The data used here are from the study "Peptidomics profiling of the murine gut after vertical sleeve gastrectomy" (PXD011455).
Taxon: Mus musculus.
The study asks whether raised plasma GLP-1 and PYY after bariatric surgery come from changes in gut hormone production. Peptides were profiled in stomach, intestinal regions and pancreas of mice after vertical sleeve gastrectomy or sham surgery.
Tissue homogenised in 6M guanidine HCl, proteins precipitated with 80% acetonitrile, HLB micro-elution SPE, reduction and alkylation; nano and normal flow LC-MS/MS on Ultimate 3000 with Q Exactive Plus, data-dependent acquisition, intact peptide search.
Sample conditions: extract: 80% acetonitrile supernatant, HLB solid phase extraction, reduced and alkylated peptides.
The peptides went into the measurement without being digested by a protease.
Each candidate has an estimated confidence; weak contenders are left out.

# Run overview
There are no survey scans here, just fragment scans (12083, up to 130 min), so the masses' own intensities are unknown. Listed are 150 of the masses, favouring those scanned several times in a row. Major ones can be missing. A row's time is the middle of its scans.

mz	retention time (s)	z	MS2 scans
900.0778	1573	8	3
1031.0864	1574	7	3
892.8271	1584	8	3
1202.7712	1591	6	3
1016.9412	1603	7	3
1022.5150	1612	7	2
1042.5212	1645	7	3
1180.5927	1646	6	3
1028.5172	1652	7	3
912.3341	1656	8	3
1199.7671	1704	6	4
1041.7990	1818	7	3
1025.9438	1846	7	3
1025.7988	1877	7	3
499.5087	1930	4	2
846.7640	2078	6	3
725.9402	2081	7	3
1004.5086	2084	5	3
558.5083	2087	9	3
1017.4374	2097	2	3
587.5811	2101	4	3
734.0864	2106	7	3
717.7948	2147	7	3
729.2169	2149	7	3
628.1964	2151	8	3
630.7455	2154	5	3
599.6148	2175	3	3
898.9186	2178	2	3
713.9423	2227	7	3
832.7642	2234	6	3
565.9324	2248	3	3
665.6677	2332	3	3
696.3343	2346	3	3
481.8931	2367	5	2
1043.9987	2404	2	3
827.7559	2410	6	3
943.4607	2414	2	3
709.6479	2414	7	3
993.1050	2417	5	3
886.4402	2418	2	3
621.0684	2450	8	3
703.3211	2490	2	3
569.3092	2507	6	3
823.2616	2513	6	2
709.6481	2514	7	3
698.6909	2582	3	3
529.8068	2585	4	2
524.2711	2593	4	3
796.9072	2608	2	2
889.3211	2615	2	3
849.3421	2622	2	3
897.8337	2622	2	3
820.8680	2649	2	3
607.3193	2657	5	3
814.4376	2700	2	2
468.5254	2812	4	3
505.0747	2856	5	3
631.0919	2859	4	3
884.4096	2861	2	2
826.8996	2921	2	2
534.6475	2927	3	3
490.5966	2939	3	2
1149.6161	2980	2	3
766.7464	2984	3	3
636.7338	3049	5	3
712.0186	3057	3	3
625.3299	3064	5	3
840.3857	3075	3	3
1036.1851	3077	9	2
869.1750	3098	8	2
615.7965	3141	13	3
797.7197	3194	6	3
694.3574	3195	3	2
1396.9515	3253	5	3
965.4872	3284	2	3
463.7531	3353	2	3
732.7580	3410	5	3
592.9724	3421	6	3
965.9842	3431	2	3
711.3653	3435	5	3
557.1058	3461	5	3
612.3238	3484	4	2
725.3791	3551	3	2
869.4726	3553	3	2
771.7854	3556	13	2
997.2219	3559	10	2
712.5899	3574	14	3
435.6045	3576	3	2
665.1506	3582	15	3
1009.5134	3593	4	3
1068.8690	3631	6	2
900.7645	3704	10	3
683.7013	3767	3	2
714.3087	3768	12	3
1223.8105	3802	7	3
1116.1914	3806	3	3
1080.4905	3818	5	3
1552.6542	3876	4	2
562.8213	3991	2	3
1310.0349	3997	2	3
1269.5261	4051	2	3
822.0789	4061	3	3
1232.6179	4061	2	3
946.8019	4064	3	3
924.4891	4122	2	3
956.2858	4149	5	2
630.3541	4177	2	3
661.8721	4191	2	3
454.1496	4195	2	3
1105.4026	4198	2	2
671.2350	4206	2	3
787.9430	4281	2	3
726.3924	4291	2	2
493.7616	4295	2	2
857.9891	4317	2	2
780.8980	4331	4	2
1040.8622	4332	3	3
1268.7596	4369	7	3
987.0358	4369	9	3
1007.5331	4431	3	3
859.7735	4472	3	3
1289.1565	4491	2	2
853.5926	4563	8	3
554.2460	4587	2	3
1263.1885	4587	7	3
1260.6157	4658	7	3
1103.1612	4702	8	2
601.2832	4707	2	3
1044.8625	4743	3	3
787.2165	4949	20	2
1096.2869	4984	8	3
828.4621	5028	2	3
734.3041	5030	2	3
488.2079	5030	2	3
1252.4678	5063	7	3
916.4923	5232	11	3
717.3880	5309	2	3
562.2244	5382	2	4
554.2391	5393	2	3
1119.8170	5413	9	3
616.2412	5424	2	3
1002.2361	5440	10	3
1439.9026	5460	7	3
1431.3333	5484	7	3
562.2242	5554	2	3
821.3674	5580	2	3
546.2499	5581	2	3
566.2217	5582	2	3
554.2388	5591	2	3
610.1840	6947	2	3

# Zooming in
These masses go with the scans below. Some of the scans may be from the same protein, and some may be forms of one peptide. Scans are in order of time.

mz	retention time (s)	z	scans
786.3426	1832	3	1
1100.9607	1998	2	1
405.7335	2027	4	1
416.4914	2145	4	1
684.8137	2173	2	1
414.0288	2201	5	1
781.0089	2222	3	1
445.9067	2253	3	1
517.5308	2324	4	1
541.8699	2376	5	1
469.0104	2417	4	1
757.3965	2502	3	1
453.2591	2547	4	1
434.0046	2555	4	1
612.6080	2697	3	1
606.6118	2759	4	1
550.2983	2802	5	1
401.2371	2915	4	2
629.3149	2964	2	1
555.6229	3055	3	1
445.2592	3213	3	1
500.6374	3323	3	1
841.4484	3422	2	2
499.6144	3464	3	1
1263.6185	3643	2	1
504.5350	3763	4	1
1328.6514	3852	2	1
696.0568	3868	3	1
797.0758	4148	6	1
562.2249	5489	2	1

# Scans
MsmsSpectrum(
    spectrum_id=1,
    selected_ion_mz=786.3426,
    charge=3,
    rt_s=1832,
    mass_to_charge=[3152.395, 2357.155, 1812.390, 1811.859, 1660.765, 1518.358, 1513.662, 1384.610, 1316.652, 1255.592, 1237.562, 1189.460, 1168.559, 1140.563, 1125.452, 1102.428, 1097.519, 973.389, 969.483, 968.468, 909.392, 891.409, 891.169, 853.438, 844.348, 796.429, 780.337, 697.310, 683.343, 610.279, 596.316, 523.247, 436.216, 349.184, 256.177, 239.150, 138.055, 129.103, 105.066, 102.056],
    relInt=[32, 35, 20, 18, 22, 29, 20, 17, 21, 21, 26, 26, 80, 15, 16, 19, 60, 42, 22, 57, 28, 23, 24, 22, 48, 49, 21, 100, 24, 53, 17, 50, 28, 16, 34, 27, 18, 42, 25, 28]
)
Peak labels: 349.184 = y3, 436.216 = y4, 523.247 = y5, 610.279 = y6, 697.310 = y7, 844.348 = y8, 973.389 = y9, 1102.428 = y10, 1189.460 = y11, 256.177 = b2, 596.316 = b5, 683.343 = b6, 796.429 = b7, 968.468 = b9, 1097.519 = b10, 1168.559 = b11, 1255.592 = b12, 1513.662 = b14, 909.392 = y9-CH4SO, 239.150 = b2-NH3, 1237.562 = b12-H2O, 1140.563 = a11, 780.337 = precursor-H2O³⁺, 102.056 = imm E
Suggested sequence: VRPQDSIGDEASEEM[Oxidation]SSSSSSR, 99%

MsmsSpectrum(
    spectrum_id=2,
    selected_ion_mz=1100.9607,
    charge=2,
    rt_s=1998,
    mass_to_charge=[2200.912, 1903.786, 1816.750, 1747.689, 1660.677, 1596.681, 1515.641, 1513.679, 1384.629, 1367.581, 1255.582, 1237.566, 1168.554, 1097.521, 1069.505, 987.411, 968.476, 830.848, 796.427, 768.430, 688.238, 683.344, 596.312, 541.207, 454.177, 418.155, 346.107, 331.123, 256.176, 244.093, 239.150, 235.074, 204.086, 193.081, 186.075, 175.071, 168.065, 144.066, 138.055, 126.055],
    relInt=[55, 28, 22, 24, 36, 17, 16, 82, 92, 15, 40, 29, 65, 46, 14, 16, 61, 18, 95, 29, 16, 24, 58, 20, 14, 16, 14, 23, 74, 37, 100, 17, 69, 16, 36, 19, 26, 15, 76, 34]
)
Compared with scan 1, the neutral mass is about 156.10 Da lighter. The peaks in common include scan 1's b5, b6, b7, b9, b10, b11, b12 and b14. Moved by the same mass: scan 1's y3 to 193.081 (y2 here), y6 to 454.177 (y5 here), y7 to 541.207 (y6 here), y8 to 688.238 (y7 here).
Peak labels: 193.081 = y2, 454.177 = y5, 541.207 = y6, 688.238 = y7, 256.176 = b2, 596.312 = b5, 683.344 = b6, 796.427 = b7, 968.476 = b9, 1097.521 = b10, 1168.554 = b11, 1255.582 = b12, 1384.629 = b13, 1513.679 = b14, 830.848 = b15²⁺, 175.071 = y2-H2O, 239.150 = b2-NH3, 1237.566 = b12-H2O, 1816.750 = b17-H2O, 1903.786 = b18-H2O, 768.430 = a7, 2200.912 = precursor, 235.074 = M[Oxidation]S internal, 244.093 = QD internal, 331.123 = QDS internal
Suggested sequence: VRPQDSIGDEASEEM[Oxidation]SSSSSS, 99%

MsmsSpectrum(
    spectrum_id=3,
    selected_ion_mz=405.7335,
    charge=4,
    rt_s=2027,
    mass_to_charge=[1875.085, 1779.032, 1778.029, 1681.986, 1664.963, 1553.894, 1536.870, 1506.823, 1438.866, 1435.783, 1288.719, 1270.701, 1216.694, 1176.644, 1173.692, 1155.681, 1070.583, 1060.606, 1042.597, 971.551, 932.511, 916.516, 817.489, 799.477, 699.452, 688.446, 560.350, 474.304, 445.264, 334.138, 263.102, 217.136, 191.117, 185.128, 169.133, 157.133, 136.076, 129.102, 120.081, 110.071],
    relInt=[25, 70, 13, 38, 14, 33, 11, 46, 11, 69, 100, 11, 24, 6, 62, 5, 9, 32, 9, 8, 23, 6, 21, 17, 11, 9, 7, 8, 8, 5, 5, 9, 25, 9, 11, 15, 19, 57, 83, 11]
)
Peak labels: 560.350 = y5, 688.446 = y6, 817.489 = y7, 932.511 = y8, 1060.606 = y9, 1173.692 = y10, 1288.719 = y11, 1435.783 = y12, 1506.823 = y13, 185.128 = b2, 799.477 = y7-H2O, 1042.597 = y9-H2O, 1155.681 = y10-H2O, 1270.701 = y11-H2O, 157.133 = a2, 263.102 = FD internal, 334.138 = AFD internal, 120.081 = imm F
Suggested sequence: LAFDLKDEKKRGLS, 99%

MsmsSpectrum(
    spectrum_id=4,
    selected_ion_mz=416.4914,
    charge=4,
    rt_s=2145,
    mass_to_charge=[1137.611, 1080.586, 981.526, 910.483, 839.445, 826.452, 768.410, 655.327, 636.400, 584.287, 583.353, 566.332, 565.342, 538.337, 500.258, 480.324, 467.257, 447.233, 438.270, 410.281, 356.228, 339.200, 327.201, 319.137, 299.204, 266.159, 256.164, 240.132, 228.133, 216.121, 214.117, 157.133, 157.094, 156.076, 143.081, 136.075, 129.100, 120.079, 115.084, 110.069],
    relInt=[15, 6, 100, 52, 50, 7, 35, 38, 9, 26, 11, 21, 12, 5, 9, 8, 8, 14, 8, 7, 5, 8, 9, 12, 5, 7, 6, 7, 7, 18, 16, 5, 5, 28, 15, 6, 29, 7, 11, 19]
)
Peak labels: 156.076 = y1, 319.137 = y2, 447.233 = y3, 584.287 = y4, 655.327 = y5, 768.410 = y6, 839.445 = y7, 910.483 = y8, 981.526 = y9, 1080.586 = y10, 1137.611 = y11, 356.228 = b3, 583.353 = b6, 240.132 = b2-NH3, 120.079 = b2-H2O²⁺, 339.200 = b3-NH3, 438.270 = b4-NH3, 565.342 = b6-H2O, 566.332 = b6-NH3, 115.084 = AA-CO internal, 143.081 = AA internal, 214.117 = AAA internal, 228.133 = VAG internal, 256.164 = AAL internal, 266.159 = HK internal, 327.201 = VVAG internal, 500.258 = AHKY internal, 110.069 = imm H, 136.075 = imm Y
Suggested sequence: QKVVAGVAAALAHKYH, 99%

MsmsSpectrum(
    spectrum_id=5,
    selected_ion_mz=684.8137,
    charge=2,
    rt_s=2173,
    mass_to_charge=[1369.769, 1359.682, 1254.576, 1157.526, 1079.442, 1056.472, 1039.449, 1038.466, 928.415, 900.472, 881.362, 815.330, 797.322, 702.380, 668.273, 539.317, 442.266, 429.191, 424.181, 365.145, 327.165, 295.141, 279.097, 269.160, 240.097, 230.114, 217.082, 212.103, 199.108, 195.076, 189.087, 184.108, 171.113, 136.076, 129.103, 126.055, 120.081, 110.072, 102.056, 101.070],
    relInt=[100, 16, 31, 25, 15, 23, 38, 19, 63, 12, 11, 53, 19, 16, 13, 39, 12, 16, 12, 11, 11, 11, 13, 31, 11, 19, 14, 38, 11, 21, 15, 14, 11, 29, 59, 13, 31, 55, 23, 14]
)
Peak labels: 269.160 = y2, 429.191 = y3, 815.330 = y6, 928.415 = y7, 1056.472 = y8, 1157.526 = y9, 1254.576 = y10, 212.103 = b2, 668.273 = y5-H2O, 797.322 = y6-H2O, 1038.466 = y8-H2O, 1039.449 = y8-NH3, 195.076 = b2-NH3, 295.141 = b3-H2O, 424.181 = b4-NH3, 184.108 = a2, 171.113 = PT-CO internal, 199.108 = PT internal, 230.114 = TQ internal, 327.165 = PTQ internal, 101.070 = imm Q, 102.056 = imm E, 110.072 = imm H
Suggested sequence: NPTQLEEQC[Carbamidomethyl]HI, 99%

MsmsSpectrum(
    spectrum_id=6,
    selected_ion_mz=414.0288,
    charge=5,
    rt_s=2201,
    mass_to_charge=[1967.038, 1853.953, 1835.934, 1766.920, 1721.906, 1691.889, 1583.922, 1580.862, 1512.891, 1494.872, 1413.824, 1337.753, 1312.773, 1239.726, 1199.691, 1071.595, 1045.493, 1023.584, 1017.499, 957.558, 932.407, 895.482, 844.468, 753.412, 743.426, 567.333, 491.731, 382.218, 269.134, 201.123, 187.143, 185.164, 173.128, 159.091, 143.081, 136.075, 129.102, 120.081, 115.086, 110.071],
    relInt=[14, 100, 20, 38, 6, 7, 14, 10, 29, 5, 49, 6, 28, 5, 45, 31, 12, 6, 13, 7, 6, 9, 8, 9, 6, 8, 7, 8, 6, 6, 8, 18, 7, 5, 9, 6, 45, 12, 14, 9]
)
Peak labels: 269.134 = y3, 382.218 = y4, 567.333 = y6, 753.412 = y7, 895.482 = y9, 1023.584 = y10, 1580.862 = y15, 1766.920 = y17, 1853.953 = y18, 1967.038 = y19, 1691.889 = y16-H2O, 1835.934 = y18-H2O, 185.164 = a2, 115.086 = AA-CO internal, 143.081 = AA internal, 173.128 = LS-CO internal, 201.123 = LS internal, 110.071 = imm H, 159.091 = imm W
Suggested sequence: VLSGEDKSNIKAAWGKIGGH-[Amidated], 99%

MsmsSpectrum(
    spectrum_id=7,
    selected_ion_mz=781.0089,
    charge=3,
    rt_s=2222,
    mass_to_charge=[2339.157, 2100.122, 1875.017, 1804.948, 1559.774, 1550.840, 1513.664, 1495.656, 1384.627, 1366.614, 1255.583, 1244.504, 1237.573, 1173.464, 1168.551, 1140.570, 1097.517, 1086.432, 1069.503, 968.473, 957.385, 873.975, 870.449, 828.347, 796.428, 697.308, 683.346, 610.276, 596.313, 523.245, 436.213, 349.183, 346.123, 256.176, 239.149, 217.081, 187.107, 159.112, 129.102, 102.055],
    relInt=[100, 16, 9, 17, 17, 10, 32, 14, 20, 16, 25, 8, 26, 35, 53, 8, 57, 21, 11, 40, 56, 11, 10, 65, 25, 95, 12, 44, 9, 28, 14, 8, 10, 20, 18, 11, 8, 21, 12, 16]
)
Compared with scan 1, this peptide measures about 16.00 Da lighter. Recurring here: that scan's b11, b12, b14, y3, y4, y5, y6 and y7. Moved by the same mass: that scan's y8 to 828.347, y9 to 957.385, y10 to 1086.432, y11 to 1173.464.
Peak labels: 349.183 = y3, 436.213 = y4, 523.245 = y5, 610.276 = y6, 697.308 = y7, 828.347 = y8, 957.385 = y9, 1086.432 = y10, 1173.464 = y11, 1244.504 = y12, 256.176 = b2, 596.313 = b5, 683.346 = b6, 796.428 = b7, 968.473 = b9, 1097.517 = b10, 1168.551 = b11, 1255.583 = b12, 1384.627 = b13, 1513.664 = b14, 239.149 = b2-NH3, 1237.573 = b12-H2O, 1366.614 = b13-H2O, 1495.656 = b14-H2O, 217.081 = SE internal, 346.123 = SEE internal, 102.055 = imm E
Suggested sequence: VRPQDSIGDEASEEMSSSSSSR, 99%

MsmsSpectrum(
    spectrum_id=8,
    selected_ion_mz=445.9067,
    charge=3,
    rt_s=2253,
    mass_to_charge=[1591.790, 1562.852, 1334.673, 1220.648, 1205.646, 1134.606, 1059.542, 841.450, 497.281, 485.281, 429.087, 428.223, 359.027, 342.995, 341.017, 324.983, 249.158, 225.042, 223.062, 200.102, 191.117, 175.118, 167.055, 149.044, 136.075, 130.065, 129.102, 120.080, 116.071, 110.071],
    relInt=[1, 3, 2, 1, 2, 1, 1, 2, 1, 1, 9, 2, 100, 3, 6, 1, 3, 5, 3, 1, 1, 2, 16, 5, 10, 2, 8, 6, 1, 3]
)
Peak labels: 841.450 = y8, 1059.542 = y10, 200.102 = y2-H2O, 249.158 = a2, 110.071 = imm H, 120.080 = imm F, 136.075 = imm Y
Suggested sequence: YLAFSAKSHIQA, 60% / none of these, 40%

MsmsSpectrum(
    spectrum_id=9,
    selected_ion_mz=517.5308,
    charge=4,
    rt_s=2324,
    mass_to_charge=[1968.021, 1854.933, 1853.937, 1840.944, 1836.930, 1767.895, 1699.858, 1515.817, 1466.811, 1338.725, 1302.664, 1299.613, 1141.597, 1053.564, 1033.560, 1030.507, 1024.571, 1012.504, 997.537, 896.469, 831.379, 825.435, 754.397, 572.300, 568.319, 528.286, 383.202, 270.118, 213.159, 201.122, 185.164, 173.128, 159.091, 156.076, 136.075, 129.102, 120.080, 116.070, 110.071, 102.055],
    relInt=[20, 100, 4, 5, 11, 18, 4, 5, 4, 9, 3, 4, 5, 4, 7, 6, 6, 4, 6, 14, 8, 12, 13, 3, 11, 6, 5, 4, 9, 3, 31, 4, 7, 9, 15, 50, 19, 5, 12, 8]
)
Against scan 6, this peptide measures about 0.99 Da heavier. Shifted by that mass: scan 6's y3 to 270.118, y4 to 383.202, y6 to 568.319, y7 to 754.397, y9 to 896.469.
Peak labels: 156.076 = y1, 270.118 = y3, 383.202 = y4, 568.319 = y6, 754.397 = y7, 825.435 = y8, 896.469 = y9, 1024.571 = y10, 1338.725 = y13, 1466.811 = y14, 1767.895 = y17, 1854.933 = y18, 1968.021 = y19, 213.159 = b2, 1836.930 = y18-H2O, 185.164 = a2, 173.128 = LS-CO internal, 201.122 = LS internal, 102.055 = imm E, 110.071 = imm H, 159.091 = imm W
Suggested sequence: VLSGEDKSNIKAAWGKIGGH, 99%

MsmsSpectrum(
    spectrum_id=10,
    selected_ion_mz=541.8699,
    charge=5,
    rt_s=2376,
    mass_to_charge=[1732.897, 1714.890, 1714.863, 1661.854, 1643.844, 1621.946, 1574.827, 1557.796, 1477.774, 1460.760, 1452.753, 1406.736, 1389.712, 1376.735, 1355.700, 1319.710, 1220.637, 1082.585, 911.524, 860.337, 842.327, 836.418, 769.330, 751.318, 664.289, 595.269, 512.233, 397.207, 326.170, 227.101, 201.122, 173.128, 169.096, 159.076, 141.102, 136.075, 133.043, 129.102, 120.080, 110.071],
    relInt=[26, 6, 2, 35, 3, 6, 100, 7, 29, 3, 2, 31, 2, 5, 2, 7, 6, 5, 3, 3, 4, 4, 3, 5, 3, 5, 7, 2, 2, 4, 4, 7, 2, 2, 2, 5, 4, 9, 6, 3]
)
Peak labels: 1220.637 = y9, 1319.710 = y10, 1406.736 = y11, 1477.774 = y12, 1574.827 = y13, 1661.854 = y14, 1732.897 = y15, 227.101 = b2, 326.170 = b3, 397.207 = b4, 512.233 = b5, 860.337 = b8, 1389.712 = y11-NH3, 1460.760 = y12-NH3, 1557.796 = y13-NH3, 1643.844 = y14-H2O, 1714.890 = y15-H2O, 595.269 = b6-H2O, 842.327 = b8-H2O, 141.102 = PA-CO internal, 159.076 = AS internal, 169.096 = PA internal, 173.128 = SL-CO internal, 201.122 = SL internal, 110.071 = imm H, 133.043 = imm C(cam)
Suggested sequence: PEVADTC[Carbamidomethyl]SLASPASVC[Carbamidomethyl]RTQHLHLR, 99%

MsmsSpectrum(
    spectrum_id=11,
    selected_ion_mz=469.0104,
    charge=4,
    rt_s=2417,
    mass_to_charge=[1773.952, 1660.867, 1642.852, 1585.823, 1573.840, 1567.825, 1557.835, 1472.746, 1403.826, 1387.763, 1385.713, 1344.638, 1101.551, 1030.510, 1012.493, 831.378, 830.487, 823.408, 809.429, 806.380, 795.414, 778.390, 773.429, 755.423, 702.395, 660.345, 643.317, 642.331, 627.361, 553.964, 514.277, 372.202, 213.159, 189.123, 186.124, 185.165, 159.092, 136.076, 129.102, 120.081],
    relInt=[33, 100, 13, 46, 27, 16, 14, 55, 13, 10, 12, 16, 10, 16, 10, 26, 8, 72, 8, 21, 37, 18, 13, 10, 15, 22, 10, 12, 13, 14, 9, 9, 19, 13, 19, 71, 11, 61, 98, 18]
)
Against scan 9, this peptide measures about 194.08 Da lighter. Shared peaks include that scan's b2. Shifted by that mass: scan 9's y4 to 189.123 (y2 here), y9 to 702.395 (y7 here), y10 to 830.487 (y8 here), y17 to 1573.840 (y15 here), y18 to 1660.867 (y16 here).
Peak labels: 189.123 = y2, 702.395 = y7, 830.487 = y8, 1387.763 = y13, 1573.840 = y15, 1660.867 = y16, 1773.952 = y17, 213.159 = b2, 1642.852 = y16-H2O, 185.165 = a2, 372.202 = WGK internal, 159.092 = imm W
Suggested sequence: VLSGEDKSNIKAAWGKIG, 90%

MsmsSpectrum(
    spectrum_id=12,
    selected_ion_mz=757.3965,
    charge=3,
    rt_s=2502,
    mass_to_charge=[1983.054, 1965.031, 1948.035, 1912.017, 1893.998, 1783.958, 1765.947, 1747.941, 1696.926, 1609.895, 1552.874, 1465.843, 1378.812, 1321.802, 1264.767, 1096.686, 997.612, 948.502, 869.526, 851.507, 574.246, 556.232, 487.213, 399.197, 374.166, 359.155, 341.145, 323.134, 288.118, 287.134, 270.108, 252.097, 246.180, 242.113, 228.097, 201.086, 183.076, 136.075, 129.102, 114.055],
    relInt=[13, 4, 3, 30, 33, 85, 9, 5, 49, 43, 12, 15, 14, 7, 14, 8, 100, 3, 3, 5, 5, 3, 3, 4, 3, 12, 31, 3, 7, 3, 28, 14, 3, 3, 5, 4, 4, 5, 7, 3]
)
Peak labels: 246.180 = y2, 997.612 = y9, 1096.686 = y10, 1264.767 = y12, 1321.802 = y13, 1378.812 = y14, 1465.843 = y15, 1552.874 = y16, 1609.895 = y17, 1696.926 = y18, 1783.958 = y19, 1912.017 = y20, 1983.054 = y21, 114.055 = b1, 201.086 = b2, 288.118 = b3, 359.155 = b4, 487.213 = b5, 574.246 = b6, 129.102 = y1-H2O, 1765.947 = y19-H2O, 1893.998 = y20-H2O, 1965.031 = y21-H2O, 183.076 = b2-H2O, 270.108 = b3-H2O, 341.145 = b4-H2O, 556.232 = b6-H2O, 287.134 = SAQ internal, 374.166 = SSAQ internal
Suggested sequence: [Acetyl]-ASSAQSSGSSGGPAVPTVQRGIVK, 99%

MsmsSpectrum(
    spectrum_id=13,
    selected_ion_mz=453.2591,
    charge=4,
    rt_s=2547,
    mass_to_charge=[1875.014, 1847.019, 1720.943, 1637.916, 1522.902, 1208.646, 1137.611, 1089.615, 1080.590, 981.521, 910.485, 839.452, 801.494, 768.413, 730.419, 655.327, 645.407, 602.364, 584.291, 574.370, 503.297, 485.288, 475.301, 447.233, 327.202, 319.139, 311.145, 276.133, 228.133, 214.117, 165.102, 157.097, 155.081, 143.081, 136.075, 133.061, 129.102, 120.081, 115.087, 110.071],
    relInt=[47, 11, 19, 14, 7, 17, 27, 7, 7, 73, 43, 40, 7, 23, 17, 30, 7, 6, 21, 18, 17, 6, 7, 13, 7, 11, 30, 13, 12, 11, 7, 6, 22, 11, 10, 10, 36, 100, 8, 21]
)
Compared with scan 4, the neutral mass is about 147.07 Da heavier. Recurring here: that scan's y4, y5, y6, y7, y8, y9, y10 and y11. Moved by the same mass: scan 4's b3 to 503.297 (b4 here), b6 to 730.419 (b7 here).
Peak labels: 319.139 = y2, 447.233 = y3, 584.291 = y4, 655.327 = y5, 768.413 = y6, 839.452 = y7, 910.485 = y8, 981.521 = y9, 1080.590 = y10, 1137.611 = y11, 1208.646 = y12, 276.133 = b2, 503.297 = b4, 602.364 = b5, 730.419 = b7, 485.288 = b4-H2O, 1637.916 = b16-NH3, 475.301 = a4, 574.370 = a5, 115.087 = AA-CO internal, 129.102 = GV-CO internal, 143.081 = AA internal, 157.097 = GV internal, 214.117 = AAA internal, 228.133 = VAG internal, 327.202 = VVAG internal, 110.071 = imm H, 120.081 = imm F, 136.075 = imm Y
Suggested sequence: FQKVVAGVAAALAHKYH, 99%

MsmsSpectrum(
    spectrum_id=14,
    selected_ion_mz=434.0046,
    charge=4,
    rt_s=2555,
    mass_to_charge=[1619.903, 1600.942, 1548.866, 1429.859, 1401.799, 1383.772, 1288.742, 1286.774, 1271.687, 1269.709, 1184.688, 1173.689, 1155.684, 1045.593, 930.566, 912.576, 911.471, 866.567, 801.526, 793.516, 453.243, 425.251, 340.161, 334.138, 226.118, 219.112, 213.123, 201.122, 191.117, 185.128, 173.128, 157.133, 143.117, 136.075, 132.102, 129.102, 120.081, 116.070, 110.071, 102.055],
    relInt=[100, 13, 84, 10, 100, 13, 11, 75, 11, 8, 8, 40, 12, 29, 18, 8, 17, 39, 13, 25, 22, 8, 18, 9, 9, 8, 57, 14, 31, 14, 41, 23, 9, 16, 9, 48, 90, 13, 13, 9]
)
Compared with scan 3, this peptide measures about 113.08 Da heavier. Recurring here: that scan's b2. Moved by the same mass: scan 3's y6 to 801.526 (y7 here), y7 to 930.566 (y8 here), y8 to 1045.593 (y9 here), y9 to 1173.689 (y10 here), y10 to 1286.774 (y11 here).
Peak labels: 132.102 = y1, 801.526 = y7, 930.566 = y8, 1045.593 = y9, 1173.689 = y10, 1286.774 = y11, 1548.866 = y13, 1619.903 = y14, 185.128 = b2, 201.122 = y2-H2O, 1155.684 = y10-H2O, 1383.772 = b12-H2O, 157.133 = a2, 191.117 = AF-CO internal, 219.112 = AF internal, 334.138 = AFD internal, 102.055 = imm E, 120.081 = imm F
Suggested sequence: LAFDLKDEKKRGLSL, 99%

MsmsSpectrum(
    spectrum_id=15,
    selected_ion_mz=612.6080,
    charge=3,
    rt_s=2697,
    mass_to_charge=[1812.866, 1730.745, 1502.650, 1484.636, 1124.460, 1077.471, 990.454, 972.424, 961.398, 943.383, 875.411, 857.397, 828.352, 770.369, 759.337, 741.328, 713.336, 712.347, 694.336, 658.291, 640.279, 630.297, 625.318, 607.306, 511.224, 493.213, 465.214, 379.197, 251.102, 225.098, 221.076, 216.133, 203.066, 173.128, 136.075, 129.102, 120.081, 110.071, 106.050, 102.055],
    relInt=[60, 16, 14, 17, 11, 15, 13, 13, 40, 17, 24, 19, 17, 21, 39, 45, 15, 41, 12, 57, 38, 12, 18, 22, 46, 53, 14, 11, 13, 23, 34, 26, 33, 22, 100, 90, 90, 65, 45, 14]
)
Peak labels: 106.050 = y1, 221.076 = y2, 625.318 = y5, 712.347 = y6, 875.411 = y7, 1077.471 = y9, 225.098 = b2, 511.224 = b5, 658.291 = b6, 759.337 = b7, 961.398 = b9, 1124.460 = b10, 1502.650 = b13, 1730.745 = b15, 203.066 = y2-H2O, 607.306 = y5-H2O, 694.336 = y6-H2O, 857.397 = y7-H2O, 972.424 = y8-H2O, 493.213 = b5-H2O, 640.279 = b6-H2O, 741.328 = b7-H2O, 943.383 = b9-H2O, 1484.636 = b13-H2O, 630.297 = a6, 216.133 = SK internal, 251.102 = YS internal, 379.197 = YSK internal, 110.071 = imm H, 120.081 = imm F, 136.075 = imm Y
Suggested sequence: HSQGTFTSDYSKYLDS, 99%

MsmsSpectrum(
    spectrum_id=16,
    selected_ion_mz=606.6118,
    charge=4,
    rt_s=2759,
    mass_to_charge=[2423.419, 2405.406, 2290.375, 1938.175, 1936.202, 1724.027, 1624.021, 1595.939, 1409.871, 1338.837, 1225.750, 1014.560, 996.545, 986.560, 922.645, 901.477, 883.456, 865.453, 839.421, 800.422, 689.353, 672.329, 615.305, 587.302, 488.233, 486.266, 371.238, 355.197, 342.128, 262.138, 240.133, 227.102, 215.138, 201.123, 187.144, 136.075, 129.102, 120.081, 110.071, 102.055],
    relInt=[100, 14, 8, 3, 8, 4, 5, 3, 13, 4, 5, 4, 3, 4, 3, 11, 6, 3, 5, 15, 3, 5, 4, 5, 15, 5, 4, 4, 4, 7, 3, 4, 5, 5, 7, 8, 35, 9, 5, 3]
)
Peak labels: 262.138 = y2, 488.233 = y4, 587.302 = y5, 1225.750 = y11, 1338.837 = y12, 1409.871 = y13, 1624.021 = y15, 1938.175 = y18, 215.138 = b2, 371.238 = b3, 486.266 = b4, 615.305 = b5, 672.329 = b6, 800.422 = b7, 901.477 = b8, 1014.560 = b9, 1595.939 = b15, 1724.027 = b16, 1936.202 = b18, 2290.375 = b21, 883.456 = b8-H2O, 996.545 = b9-H2O, 187.144 = a2, 986.560 = a9, 2423.419 = precursor, 227.102 = PE internal, 355.197 = PEK internal, 102.055 = imm E
Suggested sequence: TLRDEGKTIAIGKVLKLVPEKD, 99%

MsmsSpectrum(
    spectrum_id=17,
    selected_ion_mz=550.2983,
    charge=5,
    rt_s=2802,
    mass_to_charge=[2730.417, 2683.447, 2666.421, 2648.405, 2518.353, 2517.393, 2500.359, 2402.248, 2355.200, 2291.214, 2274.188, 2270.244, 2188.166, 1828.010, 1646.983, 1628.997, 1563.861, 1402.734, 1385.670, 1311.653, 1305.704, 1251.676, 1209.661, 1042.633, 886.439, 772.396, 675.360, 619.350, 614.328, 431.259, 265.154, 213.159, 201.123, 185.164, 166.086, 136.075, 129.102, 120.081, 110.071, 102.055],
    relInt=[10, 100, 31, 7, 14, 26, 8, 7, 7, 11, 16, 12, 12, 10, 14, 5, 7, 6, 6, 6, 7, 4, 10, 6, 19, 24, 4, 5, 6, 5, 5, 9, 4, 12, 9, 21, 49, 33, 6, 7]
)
Peak labels: 166.086 = y1, 265.154 = y2, 1042.633 = y9, 1828.010 = y16, 2355.200 = b20, 2291.214 = b20-CH4SO, 2518.353 = b22-CH4SO, 120.081 = imm F, 136.075 = imm Y
Suggested sequence: M[Oxidation]FRLNNQYRPTGPNPRVPLSKVF, 60% / none of these, 40%

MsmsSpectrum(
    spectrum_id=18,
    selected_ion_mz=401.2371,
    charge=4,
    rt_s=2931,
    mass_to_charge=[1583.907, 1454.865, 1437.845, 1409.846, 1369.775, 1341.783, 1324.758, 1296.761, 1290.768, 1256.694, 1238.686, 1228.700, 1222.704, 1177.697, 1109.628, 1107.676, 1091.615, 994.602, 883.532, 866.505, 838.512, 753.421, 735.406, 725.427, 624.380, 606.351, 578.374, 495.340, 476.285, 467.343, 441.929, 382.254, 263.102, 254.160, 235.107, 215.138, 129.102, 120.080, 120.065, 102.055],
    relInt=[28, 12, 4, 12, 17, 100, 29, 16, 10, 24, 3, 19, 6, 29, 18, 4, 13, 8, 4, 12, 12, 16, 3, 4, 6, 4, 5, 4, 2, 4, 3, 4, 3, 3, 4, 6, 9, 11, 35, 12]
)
Peak labels: 120.065 = y1, 254.160 = b2, 382.254 = b3, 495.340 = b4, 624.380 = b5, 753.421 = b6, 866.505 = b7, 994.602 = b8, 1109.628 = b9, 1256.694 = b10, 1369.775 = b11, 102.055 = y1-H2O, 215.138 = y2-H2O, 735.406 = b6-H2O, 1091.615 = b9-H2O, 1238.686 = b10-H2O, 467.343 = a4, 725.427 = a6, 838.512 = a7, 1228.700 = a10, 1341.783 = a11, 120.080 = imm F
Suggested sequence: PRKIEEIKDFLLT, 99%

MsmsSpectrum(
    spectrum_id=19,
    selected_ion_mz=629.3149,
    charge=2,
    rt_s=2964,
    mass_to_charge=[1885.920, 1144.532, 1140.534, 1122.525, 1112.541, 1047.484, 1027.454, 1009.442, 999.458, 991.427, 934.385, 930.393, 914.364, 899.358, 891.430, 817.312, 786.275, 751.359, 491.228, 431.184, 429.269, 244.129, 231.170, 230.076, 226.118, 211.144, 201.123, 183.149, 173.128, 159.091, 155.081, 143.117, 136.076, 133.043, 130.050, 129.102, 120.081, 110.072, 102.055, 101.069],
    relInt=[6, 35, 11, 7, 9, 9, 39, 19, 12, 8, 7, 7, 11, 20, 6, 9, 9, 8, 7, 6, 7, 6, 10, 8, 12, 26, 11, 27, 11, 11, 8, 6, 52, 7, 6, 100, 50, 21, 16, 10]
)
Peak labels: 231.170 = y2, 1047.484 = y9, 1144.532 = y10, 211.144 = b2, 899.358 = b8, 1027.454 = b9, 1140.534 = b10, 1009.442 = b9-H2O, 1122.525 = b10-H2O, 183.149 = a2, 999.458 = a9, 1112.541 = a10
Suggested sequence: LPLDDDDDKIV, 99%

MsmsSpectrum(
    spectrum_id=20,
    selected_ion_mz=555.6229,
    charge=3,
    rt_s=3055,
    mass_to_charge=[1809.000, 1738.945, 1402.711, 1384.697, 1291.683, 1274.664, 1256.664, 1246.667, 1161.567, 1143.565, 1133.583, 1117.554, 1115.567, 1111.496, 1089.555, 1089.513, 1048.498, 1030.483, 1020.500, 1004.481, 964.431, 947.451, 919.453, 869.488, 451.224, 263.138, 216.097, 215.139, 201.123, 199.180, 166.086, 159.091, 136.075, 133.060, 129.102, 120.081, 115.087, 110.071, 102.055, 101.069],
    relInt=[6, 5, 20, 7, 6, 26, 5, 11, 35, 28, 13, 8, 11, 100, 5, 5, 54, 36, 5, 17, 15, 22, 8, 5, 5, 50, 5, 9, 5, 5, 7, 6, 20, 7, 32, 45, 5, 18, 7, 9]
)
Peak labels: 166.086 = y1, 263.138 = y2, 216.097 = b2, 947.451 = b8, 1048.498 = b9, 1161.567 = b10, 1274.664 = b11, 1402.711 = b12, 1030.483 = b9-H2O, 1143.565 = b10-H2O, 1256.664 = b11-H2O, 1384.697 = b12-H2O, 919.453 = a8, 1020.500 = a9, 1133.583 = a10, 1246.667 = a11, 215.139 = TL internal, 101.069 = imm Q, 110.071 = imm H, 120.081 = imm F, 136.075 = imm Y
Suggested sequence: TNAFRYGHTLIQPF, 99%

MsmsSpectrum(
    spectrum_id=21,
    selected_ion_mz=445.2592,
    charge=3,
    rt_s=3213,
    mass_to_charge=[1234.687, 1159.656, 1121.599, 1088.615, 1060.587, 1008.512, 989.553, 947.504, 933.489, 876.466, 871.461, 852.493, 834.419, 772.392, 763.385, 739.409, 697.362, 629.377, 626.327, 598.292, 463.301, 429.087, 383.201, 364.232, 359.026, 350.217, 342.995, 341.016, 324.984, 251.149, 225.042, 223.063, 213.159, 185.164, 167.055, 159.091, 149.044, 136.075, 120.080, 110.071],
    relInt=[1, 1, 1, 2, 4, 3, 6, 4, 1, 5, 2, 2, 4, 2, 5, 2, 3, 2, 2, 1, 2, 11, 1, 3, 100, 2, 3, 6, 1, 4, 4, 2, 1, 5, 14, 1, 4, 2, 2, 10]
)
Peak labels: 383.201 = y4, 772.392 = y7, 871.461 = y8, 1008.512 = y9, 1121.599 = y10, 1234.687 = y11, 213.159 = b2, 463.301 = b4, 1088.615 = b9, 1159.656 = b10, 185.164 = a2, 110.071 = imm H, 120.080 = imm F
Suggested sequence: VLLHVLFEHAVG, 99%

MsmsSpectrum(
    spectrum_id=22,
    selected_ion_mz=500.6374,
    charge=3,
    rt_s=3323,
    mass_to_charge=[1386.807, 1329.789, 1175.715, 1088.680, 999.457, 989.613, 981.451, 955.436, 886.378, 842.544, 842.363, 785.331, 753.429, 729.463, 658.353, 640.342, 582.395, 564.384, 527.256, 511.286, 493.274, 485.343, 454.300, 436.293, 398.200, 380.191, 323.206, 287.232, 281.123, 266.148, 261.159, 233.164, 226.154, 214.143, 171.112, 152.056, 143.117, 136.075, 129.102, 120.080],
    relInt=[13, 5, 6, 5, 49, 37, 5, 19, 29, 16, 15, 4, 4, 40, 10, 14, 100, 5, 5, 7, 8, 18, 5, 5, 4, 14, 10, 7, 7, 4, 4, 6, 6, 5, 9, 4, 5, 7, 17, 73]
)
Peak labels: 485.343 = y4, 582.395 = y5, 729.463 = y6, 842.544 = y7, 989.613 = y8, 1088.680 = y9, 1175.715 = y10, 1329.789 = y12, 1386.807 = y13, 171.112 = b2, 511.286 = b6, 658.353 = b7, 129.102 = y1-H2O, 493.274 = b6-H2O, 640.342 = b7-H2O, 753.429 = b8-H2O, 143.117 = a2, 226.154 = PK internal, 233.164 = FI-CO internal, 261.159 = FI internal, 323.206 = PPK internal, 436.293 = PPKI internal, 120.080 = imm F
Suggested sequence: LGGPSVFIFPPKIK, 99%

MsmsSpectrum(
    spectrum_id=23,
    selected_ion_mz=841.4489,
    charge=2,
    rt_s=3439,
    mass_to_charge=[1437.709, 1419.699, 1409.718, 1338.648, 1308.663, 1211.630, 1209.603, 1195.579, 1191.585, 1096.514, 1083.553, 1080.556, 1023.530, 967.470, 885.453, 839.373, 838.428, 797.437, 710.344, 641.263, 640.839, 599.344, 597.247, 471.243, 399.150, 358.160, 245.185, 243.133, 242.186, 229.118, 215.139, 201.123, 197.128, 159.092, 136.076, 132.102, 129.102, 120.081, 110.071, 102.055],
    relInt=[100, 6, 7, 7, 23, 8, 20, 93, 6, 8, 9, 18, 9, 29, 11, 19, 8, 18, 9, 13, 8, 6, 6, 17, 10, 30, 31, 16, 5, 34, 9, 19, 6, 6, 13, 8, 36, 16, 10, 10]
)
Peak labels: 132.102 = y1, 245.185 = y2, 885.453 = y8, 1083.553 = y10, 229.118 = b2, 358.160 = b3, 471.243 = b4, 797.437 = b7, 1023.530 = b9, 1080.556 = b10, 1195.579 = b11, 1308.663 = b12, 1437.709 = b13, 1419.699 = b13-H2O, 201.123 = a2, 1409.718 = a13, 215.139 = EL-CO internal, 242.186 = LK internal, 243.133 = EL internal, 399.150 = PEGD internal, 597.247 = PTPEGD internal, 102.055 = imm E
Suggested sequence: VEELKPTPEGDLEIL, 99%

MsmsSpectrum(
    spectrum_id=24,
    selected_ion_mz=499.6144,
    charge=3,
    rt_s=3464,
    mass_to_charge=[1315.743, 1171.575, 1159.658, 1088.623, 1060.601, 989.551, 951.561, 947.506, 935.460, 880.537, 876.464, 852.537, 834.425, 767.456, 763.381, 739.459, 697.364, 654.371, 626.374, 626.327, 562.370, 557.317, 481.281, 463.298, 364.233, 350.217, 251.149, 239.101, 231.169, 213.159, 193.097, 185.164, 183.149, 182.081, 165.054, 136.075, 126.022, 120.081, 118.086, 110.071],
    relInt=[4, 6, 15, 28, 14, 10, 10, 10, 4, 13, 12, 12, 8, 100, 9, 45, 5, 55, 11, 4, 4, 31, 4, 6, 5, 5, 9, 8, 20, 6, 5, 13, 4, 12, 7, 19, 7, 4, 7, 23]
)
Relative to scan 21, this peptide measures about 163.07 Da heavier. The peaks in common include that scan's b2, b4, b9 and b10. Shifted by that mass: scan 21's y7 to 935.460 (y8 here), y9 to 1171.575 (y10 here).
Peak labels: 182.081 = y1, 239.101 = y2, 935.460 = y8, 1171.575 = y10, 213.159 = b2, 463.298 = b4, 562.370 = b5, 951.561 = b8, 1088.623 = b9, 1159.658 = b10, 1315.743 = b12, 185.164 = a2, 350.217 = LHV internal, 364.233 = LLH internal, 110.071 = imm H, 120.081 = imm F, 136.075 = imm Y
Suggested sequence: VLLHVLFEHAVGY, 99%

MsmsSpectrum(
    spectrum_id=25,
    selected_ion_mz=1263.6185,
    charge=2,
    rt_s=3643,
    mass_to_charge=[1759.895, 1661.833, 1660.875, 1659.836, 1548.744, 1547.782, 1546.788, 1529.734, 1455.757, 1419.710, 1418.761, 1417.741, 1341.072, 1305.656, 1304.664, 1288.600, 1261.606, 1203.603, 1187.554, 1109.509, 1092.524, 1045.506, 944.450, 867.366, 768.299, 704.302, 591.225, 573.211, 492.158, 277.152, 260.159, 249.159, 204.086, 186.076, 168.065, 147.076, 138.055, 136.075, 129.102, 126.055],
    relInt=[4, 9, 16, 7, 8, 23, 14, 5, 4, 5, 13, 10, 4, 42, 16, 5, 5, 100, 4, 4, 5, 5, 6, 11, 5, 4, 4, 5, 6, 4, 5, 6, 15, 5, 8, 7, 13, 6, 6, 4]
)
Peak labels: 147.076 = y1, 260.159 = y2, 1203.603 = y10, 1304.664 = y11, 1417.741 = y12, 1546.788 = y13, 277.152 = b2, 768.299 = b7, 867.366 = b8, 1109.509 = b10, 1529.734 = y13-NH3, 249.159 = a2, 136.075 = imm Y, 1547.782 = y13 13C
Suggested sequence: LYSSSDDVIELTPSNFNREVIQ, 90%

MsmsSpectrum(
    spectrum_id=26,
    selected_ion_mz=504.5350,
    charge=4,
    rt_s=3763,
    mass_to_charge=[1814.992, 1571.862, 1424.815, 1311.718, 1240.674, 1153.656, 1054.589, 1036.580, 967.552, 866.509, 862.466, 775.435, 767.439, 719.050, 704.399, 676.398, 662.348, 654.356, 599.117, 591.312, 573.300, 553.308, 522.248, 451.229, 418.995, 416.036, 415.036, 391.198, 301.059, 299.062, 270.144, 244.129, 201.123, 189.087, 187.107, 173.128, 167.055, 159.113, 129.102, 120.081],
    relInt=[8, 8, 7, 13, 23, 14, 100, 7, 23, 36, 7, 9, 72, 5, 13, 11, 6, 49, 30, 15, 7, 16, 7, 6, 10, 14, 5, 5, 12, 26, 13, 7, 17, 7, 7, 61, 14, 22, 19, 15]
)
Peak labels: 553.308 = y4, 654.356 = y5, 767.439 = y6, 866.509 = y7, 967.552 = y8, 1054.589 = y9, 1153.656 = y10, 1311.718 = y12, 1424.815 = y13, 1814.992 = y16, 201.123 = b2, 591.312 = b5, 704.399 = b6, 775.435 = b7, 862.466 = b8, 1036.580 = y9-H2O, 573.300 = b5-H2O, 173.128 = a2, 676.398 = a6, 159.113 = SV-CO internal, 187.107 = SV internal, 189.087 = ST internal, 244.129 = DK internal, 391.198 = DKF internal, 120.081 = imm F
Suggested sequence: SLDKFLASVSTVLTSKYR, 50% / SLDKFIASVSTVLTSKYR, 50%
I/L variants: identical fragment masses.

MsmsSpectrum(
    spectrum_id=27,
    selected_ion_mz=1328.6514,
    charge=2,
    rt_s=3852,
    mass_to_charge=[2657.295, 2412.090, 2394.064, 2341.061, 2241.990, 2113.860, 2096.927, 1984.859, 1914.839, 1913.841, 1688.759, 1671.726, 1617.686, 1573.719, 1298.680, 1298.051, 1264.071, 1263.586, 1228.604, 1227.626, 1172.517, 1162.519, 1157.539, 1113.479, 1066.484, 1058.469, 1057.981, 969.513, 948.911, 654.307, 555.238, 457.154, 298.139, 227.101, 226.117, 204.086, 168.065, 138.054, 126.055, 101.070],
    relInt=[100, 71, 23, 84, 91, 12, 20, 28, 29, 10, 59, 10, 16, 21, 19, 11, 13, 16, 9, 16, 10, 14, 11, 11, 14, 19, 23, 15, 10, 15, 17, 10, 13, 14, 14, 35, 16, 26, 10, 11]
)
Peak labels: no assignments
Suggested sequence: unknown

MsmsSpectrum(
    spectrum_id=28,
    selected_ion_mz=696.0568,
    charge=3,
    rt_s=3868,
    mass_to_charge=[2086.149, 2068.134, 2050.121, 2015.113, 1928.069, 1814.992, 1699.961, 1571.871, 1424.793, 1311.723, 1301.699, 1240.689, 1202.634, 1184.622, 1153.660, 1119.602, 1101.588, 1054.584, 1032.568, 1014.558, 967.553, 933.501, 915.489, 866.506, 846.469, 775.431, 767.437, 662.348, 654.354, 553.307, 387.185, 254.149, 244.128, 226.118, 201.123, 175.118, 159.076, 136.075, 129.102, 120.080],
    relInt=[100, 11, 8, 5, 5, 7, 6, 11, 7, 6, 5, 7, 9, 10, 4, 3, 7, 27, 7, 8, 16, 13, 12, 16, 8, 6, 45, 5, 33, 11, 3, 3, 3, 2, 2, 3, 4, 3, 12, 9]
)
Peak labels: 175.118 = y1, 553.307 = y4, 654.354 = y5, 767.437 = y6, 866.506 = y7, 967.553 = y8, 1054.584 = y9, 1153.660 = y10, 1240.689 = y11, 1311.723 = y12, 1424.793 = y13, 1571.871 = y14, 1699.961 = y15, 1814.992 = y16, 1928.069 = y17, 2015.113 = y18, 159.076 = b2, 387.185 = b4, 662.348 = b6, 775.431 = b7, 846.469 = b8, 933.501 = b9, 1032.568 = b10, 1119.602 = b11, 254.149 = b3-H2O, 915.489 = b9-H2O, 1014.558 = b10-H2O, 1101.588 = b11-H2O, 1202.634 = b12-H2O, 1301.699 = b13-H2O, 2086.149 = precursor, 201.123 = SL internal, 244.128 = DK internal, 120.080 = imm F, 136.075 = imm Y
Suggested sequence: ASLDKFLASVSTVLTSKYR, 50% / ASLDKFIASVSTVLTSKYR, 50%
I/L variants: identical fragment masses.

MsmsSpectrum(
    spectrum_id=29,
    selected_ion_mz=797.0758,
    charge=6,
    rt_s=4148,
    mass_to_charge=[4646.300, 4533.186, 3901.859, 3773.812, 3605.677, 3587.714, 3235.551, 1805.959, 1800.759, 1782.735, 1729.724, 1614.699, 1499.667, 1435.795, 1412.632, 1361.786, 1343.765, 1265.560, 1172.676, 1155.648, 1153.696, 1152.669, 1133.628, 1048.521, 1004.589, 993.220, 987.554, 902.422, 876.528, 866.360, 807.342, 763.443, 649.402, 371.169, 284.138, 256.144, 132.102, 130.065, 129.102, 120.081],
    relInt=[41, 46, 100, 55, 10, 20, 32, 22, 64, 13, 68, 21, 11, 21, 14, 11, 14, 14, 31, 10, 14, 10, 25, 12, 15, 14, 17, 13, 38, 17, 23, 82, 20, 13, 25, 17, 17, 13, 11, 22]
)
Peak labels: no assignments
Suggested sequence: unassigned

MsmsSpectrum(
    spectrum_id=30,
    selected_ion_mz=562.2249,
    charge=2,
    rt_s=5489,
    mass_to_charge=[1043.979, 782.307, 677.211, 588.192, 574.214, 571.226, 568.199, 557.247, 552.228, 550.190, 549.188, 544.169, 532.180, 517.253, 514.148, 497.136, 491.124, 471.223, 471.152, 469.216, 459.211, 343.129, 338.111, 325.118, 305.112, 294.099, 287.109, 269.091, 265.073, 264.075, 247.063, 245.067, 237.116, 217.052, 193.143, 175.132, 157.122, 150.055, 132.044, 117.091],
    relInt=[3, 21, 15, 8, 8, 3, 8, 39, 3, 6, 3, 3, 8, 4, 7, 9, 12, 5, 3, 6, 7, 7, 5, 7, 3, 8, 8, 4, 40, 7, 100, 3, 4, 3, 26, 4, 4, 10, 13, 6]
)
Peak labels: no assignments
Suggested sequence: no peptide assigned

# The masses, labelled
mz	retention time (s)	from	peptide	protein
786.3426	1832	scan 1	VRPQDSIGDEASEEM[Oxidation]SSSSSSR	Svs4
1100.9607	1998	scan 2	VRPQDSIGDEASEEM[Oxidation]SSSSSS	Svs4
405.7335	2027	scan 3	LAFDLKDEKKRGLS	Orm2 (or a close relative)
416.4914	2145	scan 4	QKVVAGVAAALAHKYH	Hbb-bs
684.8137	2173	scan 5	NPTQLEEQC[Carbamidomethyl]HI	LGB of Bos taurus, a contaminant
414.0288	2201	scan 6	VLSGEDKSNIKAAWGKIGGH-[Amidated]	Hba (or a close relative)
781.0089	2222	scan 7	VRPQDSIGDEASEEMSSSSSSR	Svs4
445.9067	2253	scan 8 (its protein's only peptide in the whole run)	YLAFSAKSHIQA (uncertain)	Ssr4, if the peptide is right (rests on one peptide)
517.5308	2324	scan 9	VLSGEDKSNIKAAWGKIGGH	Hba (or a close relative)
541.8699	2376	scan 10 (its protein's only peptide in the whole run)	PEVADTC[Carbamidomethyl]SLASPASVC[Carbamidomethyl]RTQHLHLR	Lta4h (rests on one peptide)
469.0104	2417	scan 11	VLSGEDKSNIKAAWGKIG	Hba (or a close relative)
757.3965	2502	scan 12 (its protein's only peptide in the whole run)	[Acetyl]-ASSAQSSGSSGGPAVPTVQRGIVK	Snd1 (rests on one peptide)
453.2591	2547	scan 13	FQKVVAGVAAALAHKYH	Hbb-bs
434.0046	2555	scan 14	LAFDLKDEKKRGLSL	Orm2 (or a close relative)
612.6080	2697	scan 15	HSQGTFTSDYSKYLDS	Gcg
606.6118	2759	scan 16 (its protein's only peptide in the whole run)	TLRDEGKTIAIGKVLKLVPEKD	Gspt2 (or a close relative) (rests on one peptide)
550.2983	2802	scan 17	M[Oxidation]FRLNNQYRPTGPNPRVPLSKVF (uncertain)	Mpo, if the peptide is right
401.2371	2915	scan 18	PRKIEEIKDFLLT	Rpl38
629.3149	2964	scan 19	LPLDDDDDKIV	Prss3b
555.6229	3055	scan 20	TNAFRYGHTLIQPF	Mpo
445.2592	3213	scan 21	VLLHVLFEHAVG	Nop56
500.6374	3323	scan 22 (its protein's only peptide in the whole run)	LGGPSVFIFPPKIK	Ighg2a (or a close relative) (rests on one peptide)
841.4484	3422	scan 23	VEELKPTPEGDLEIL	LGB of Bos taurus, a contaminant
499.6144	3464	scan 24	VLLHVLFEHAVGY	Nop56
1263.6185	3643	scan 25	LYSSSDDVIELTPSNFNREVIQ	Pdia6
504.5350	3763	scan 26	SLDKFLASVSTVLTSKYR (I or L uncertain)	Hba (or a close relative)
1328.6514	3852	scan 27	unassigned	-
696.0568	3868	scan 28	ASLDKFLASVSTVLTSKYR (I or L uncertain)	Hba (or a close relative)
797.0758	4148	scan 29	unassigned	-
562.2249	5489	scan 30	unassigned	-

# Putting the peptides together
- Scans 1, 2 and 7: 2 peptides of Seminal vesicle secretory protein 4 (Svs4, P18419). These scans cover residues 57-78 of its 113 residues.
- Scans 3 and 14: 2 peptides of Alpha-1-acid glycoprotein 2 (Orm2, P07361). These scans cover residues 131-145 of its 207 residues. Each could also come from a close relative.
- Scans 4 and 13: 2 peptides of Beta-globin (Hbb-bs, A8DUK4). These scans cover residues 131-147 of its 147 residues.
- Scans 5 and 23: 2 peptides of Beta-lactoglobulin (LGB, P02754, Bos taurus), a common contaminant. These scans cover residues 59-73 and 168-178 of its 178 residues.
- Scans 6, 9, 11, 26 and 28: 4 peptides of Hemoglobin subunit alpha (Hba, P01942). These scans cover residues 2-21 and 124-142 of its 142 residues.
- Scans 21 and 24: 2 peptides of Nucleolar protein 56 (Nop56, Q9D6Z1). These scans cover residues 2-14 of its 580 residues.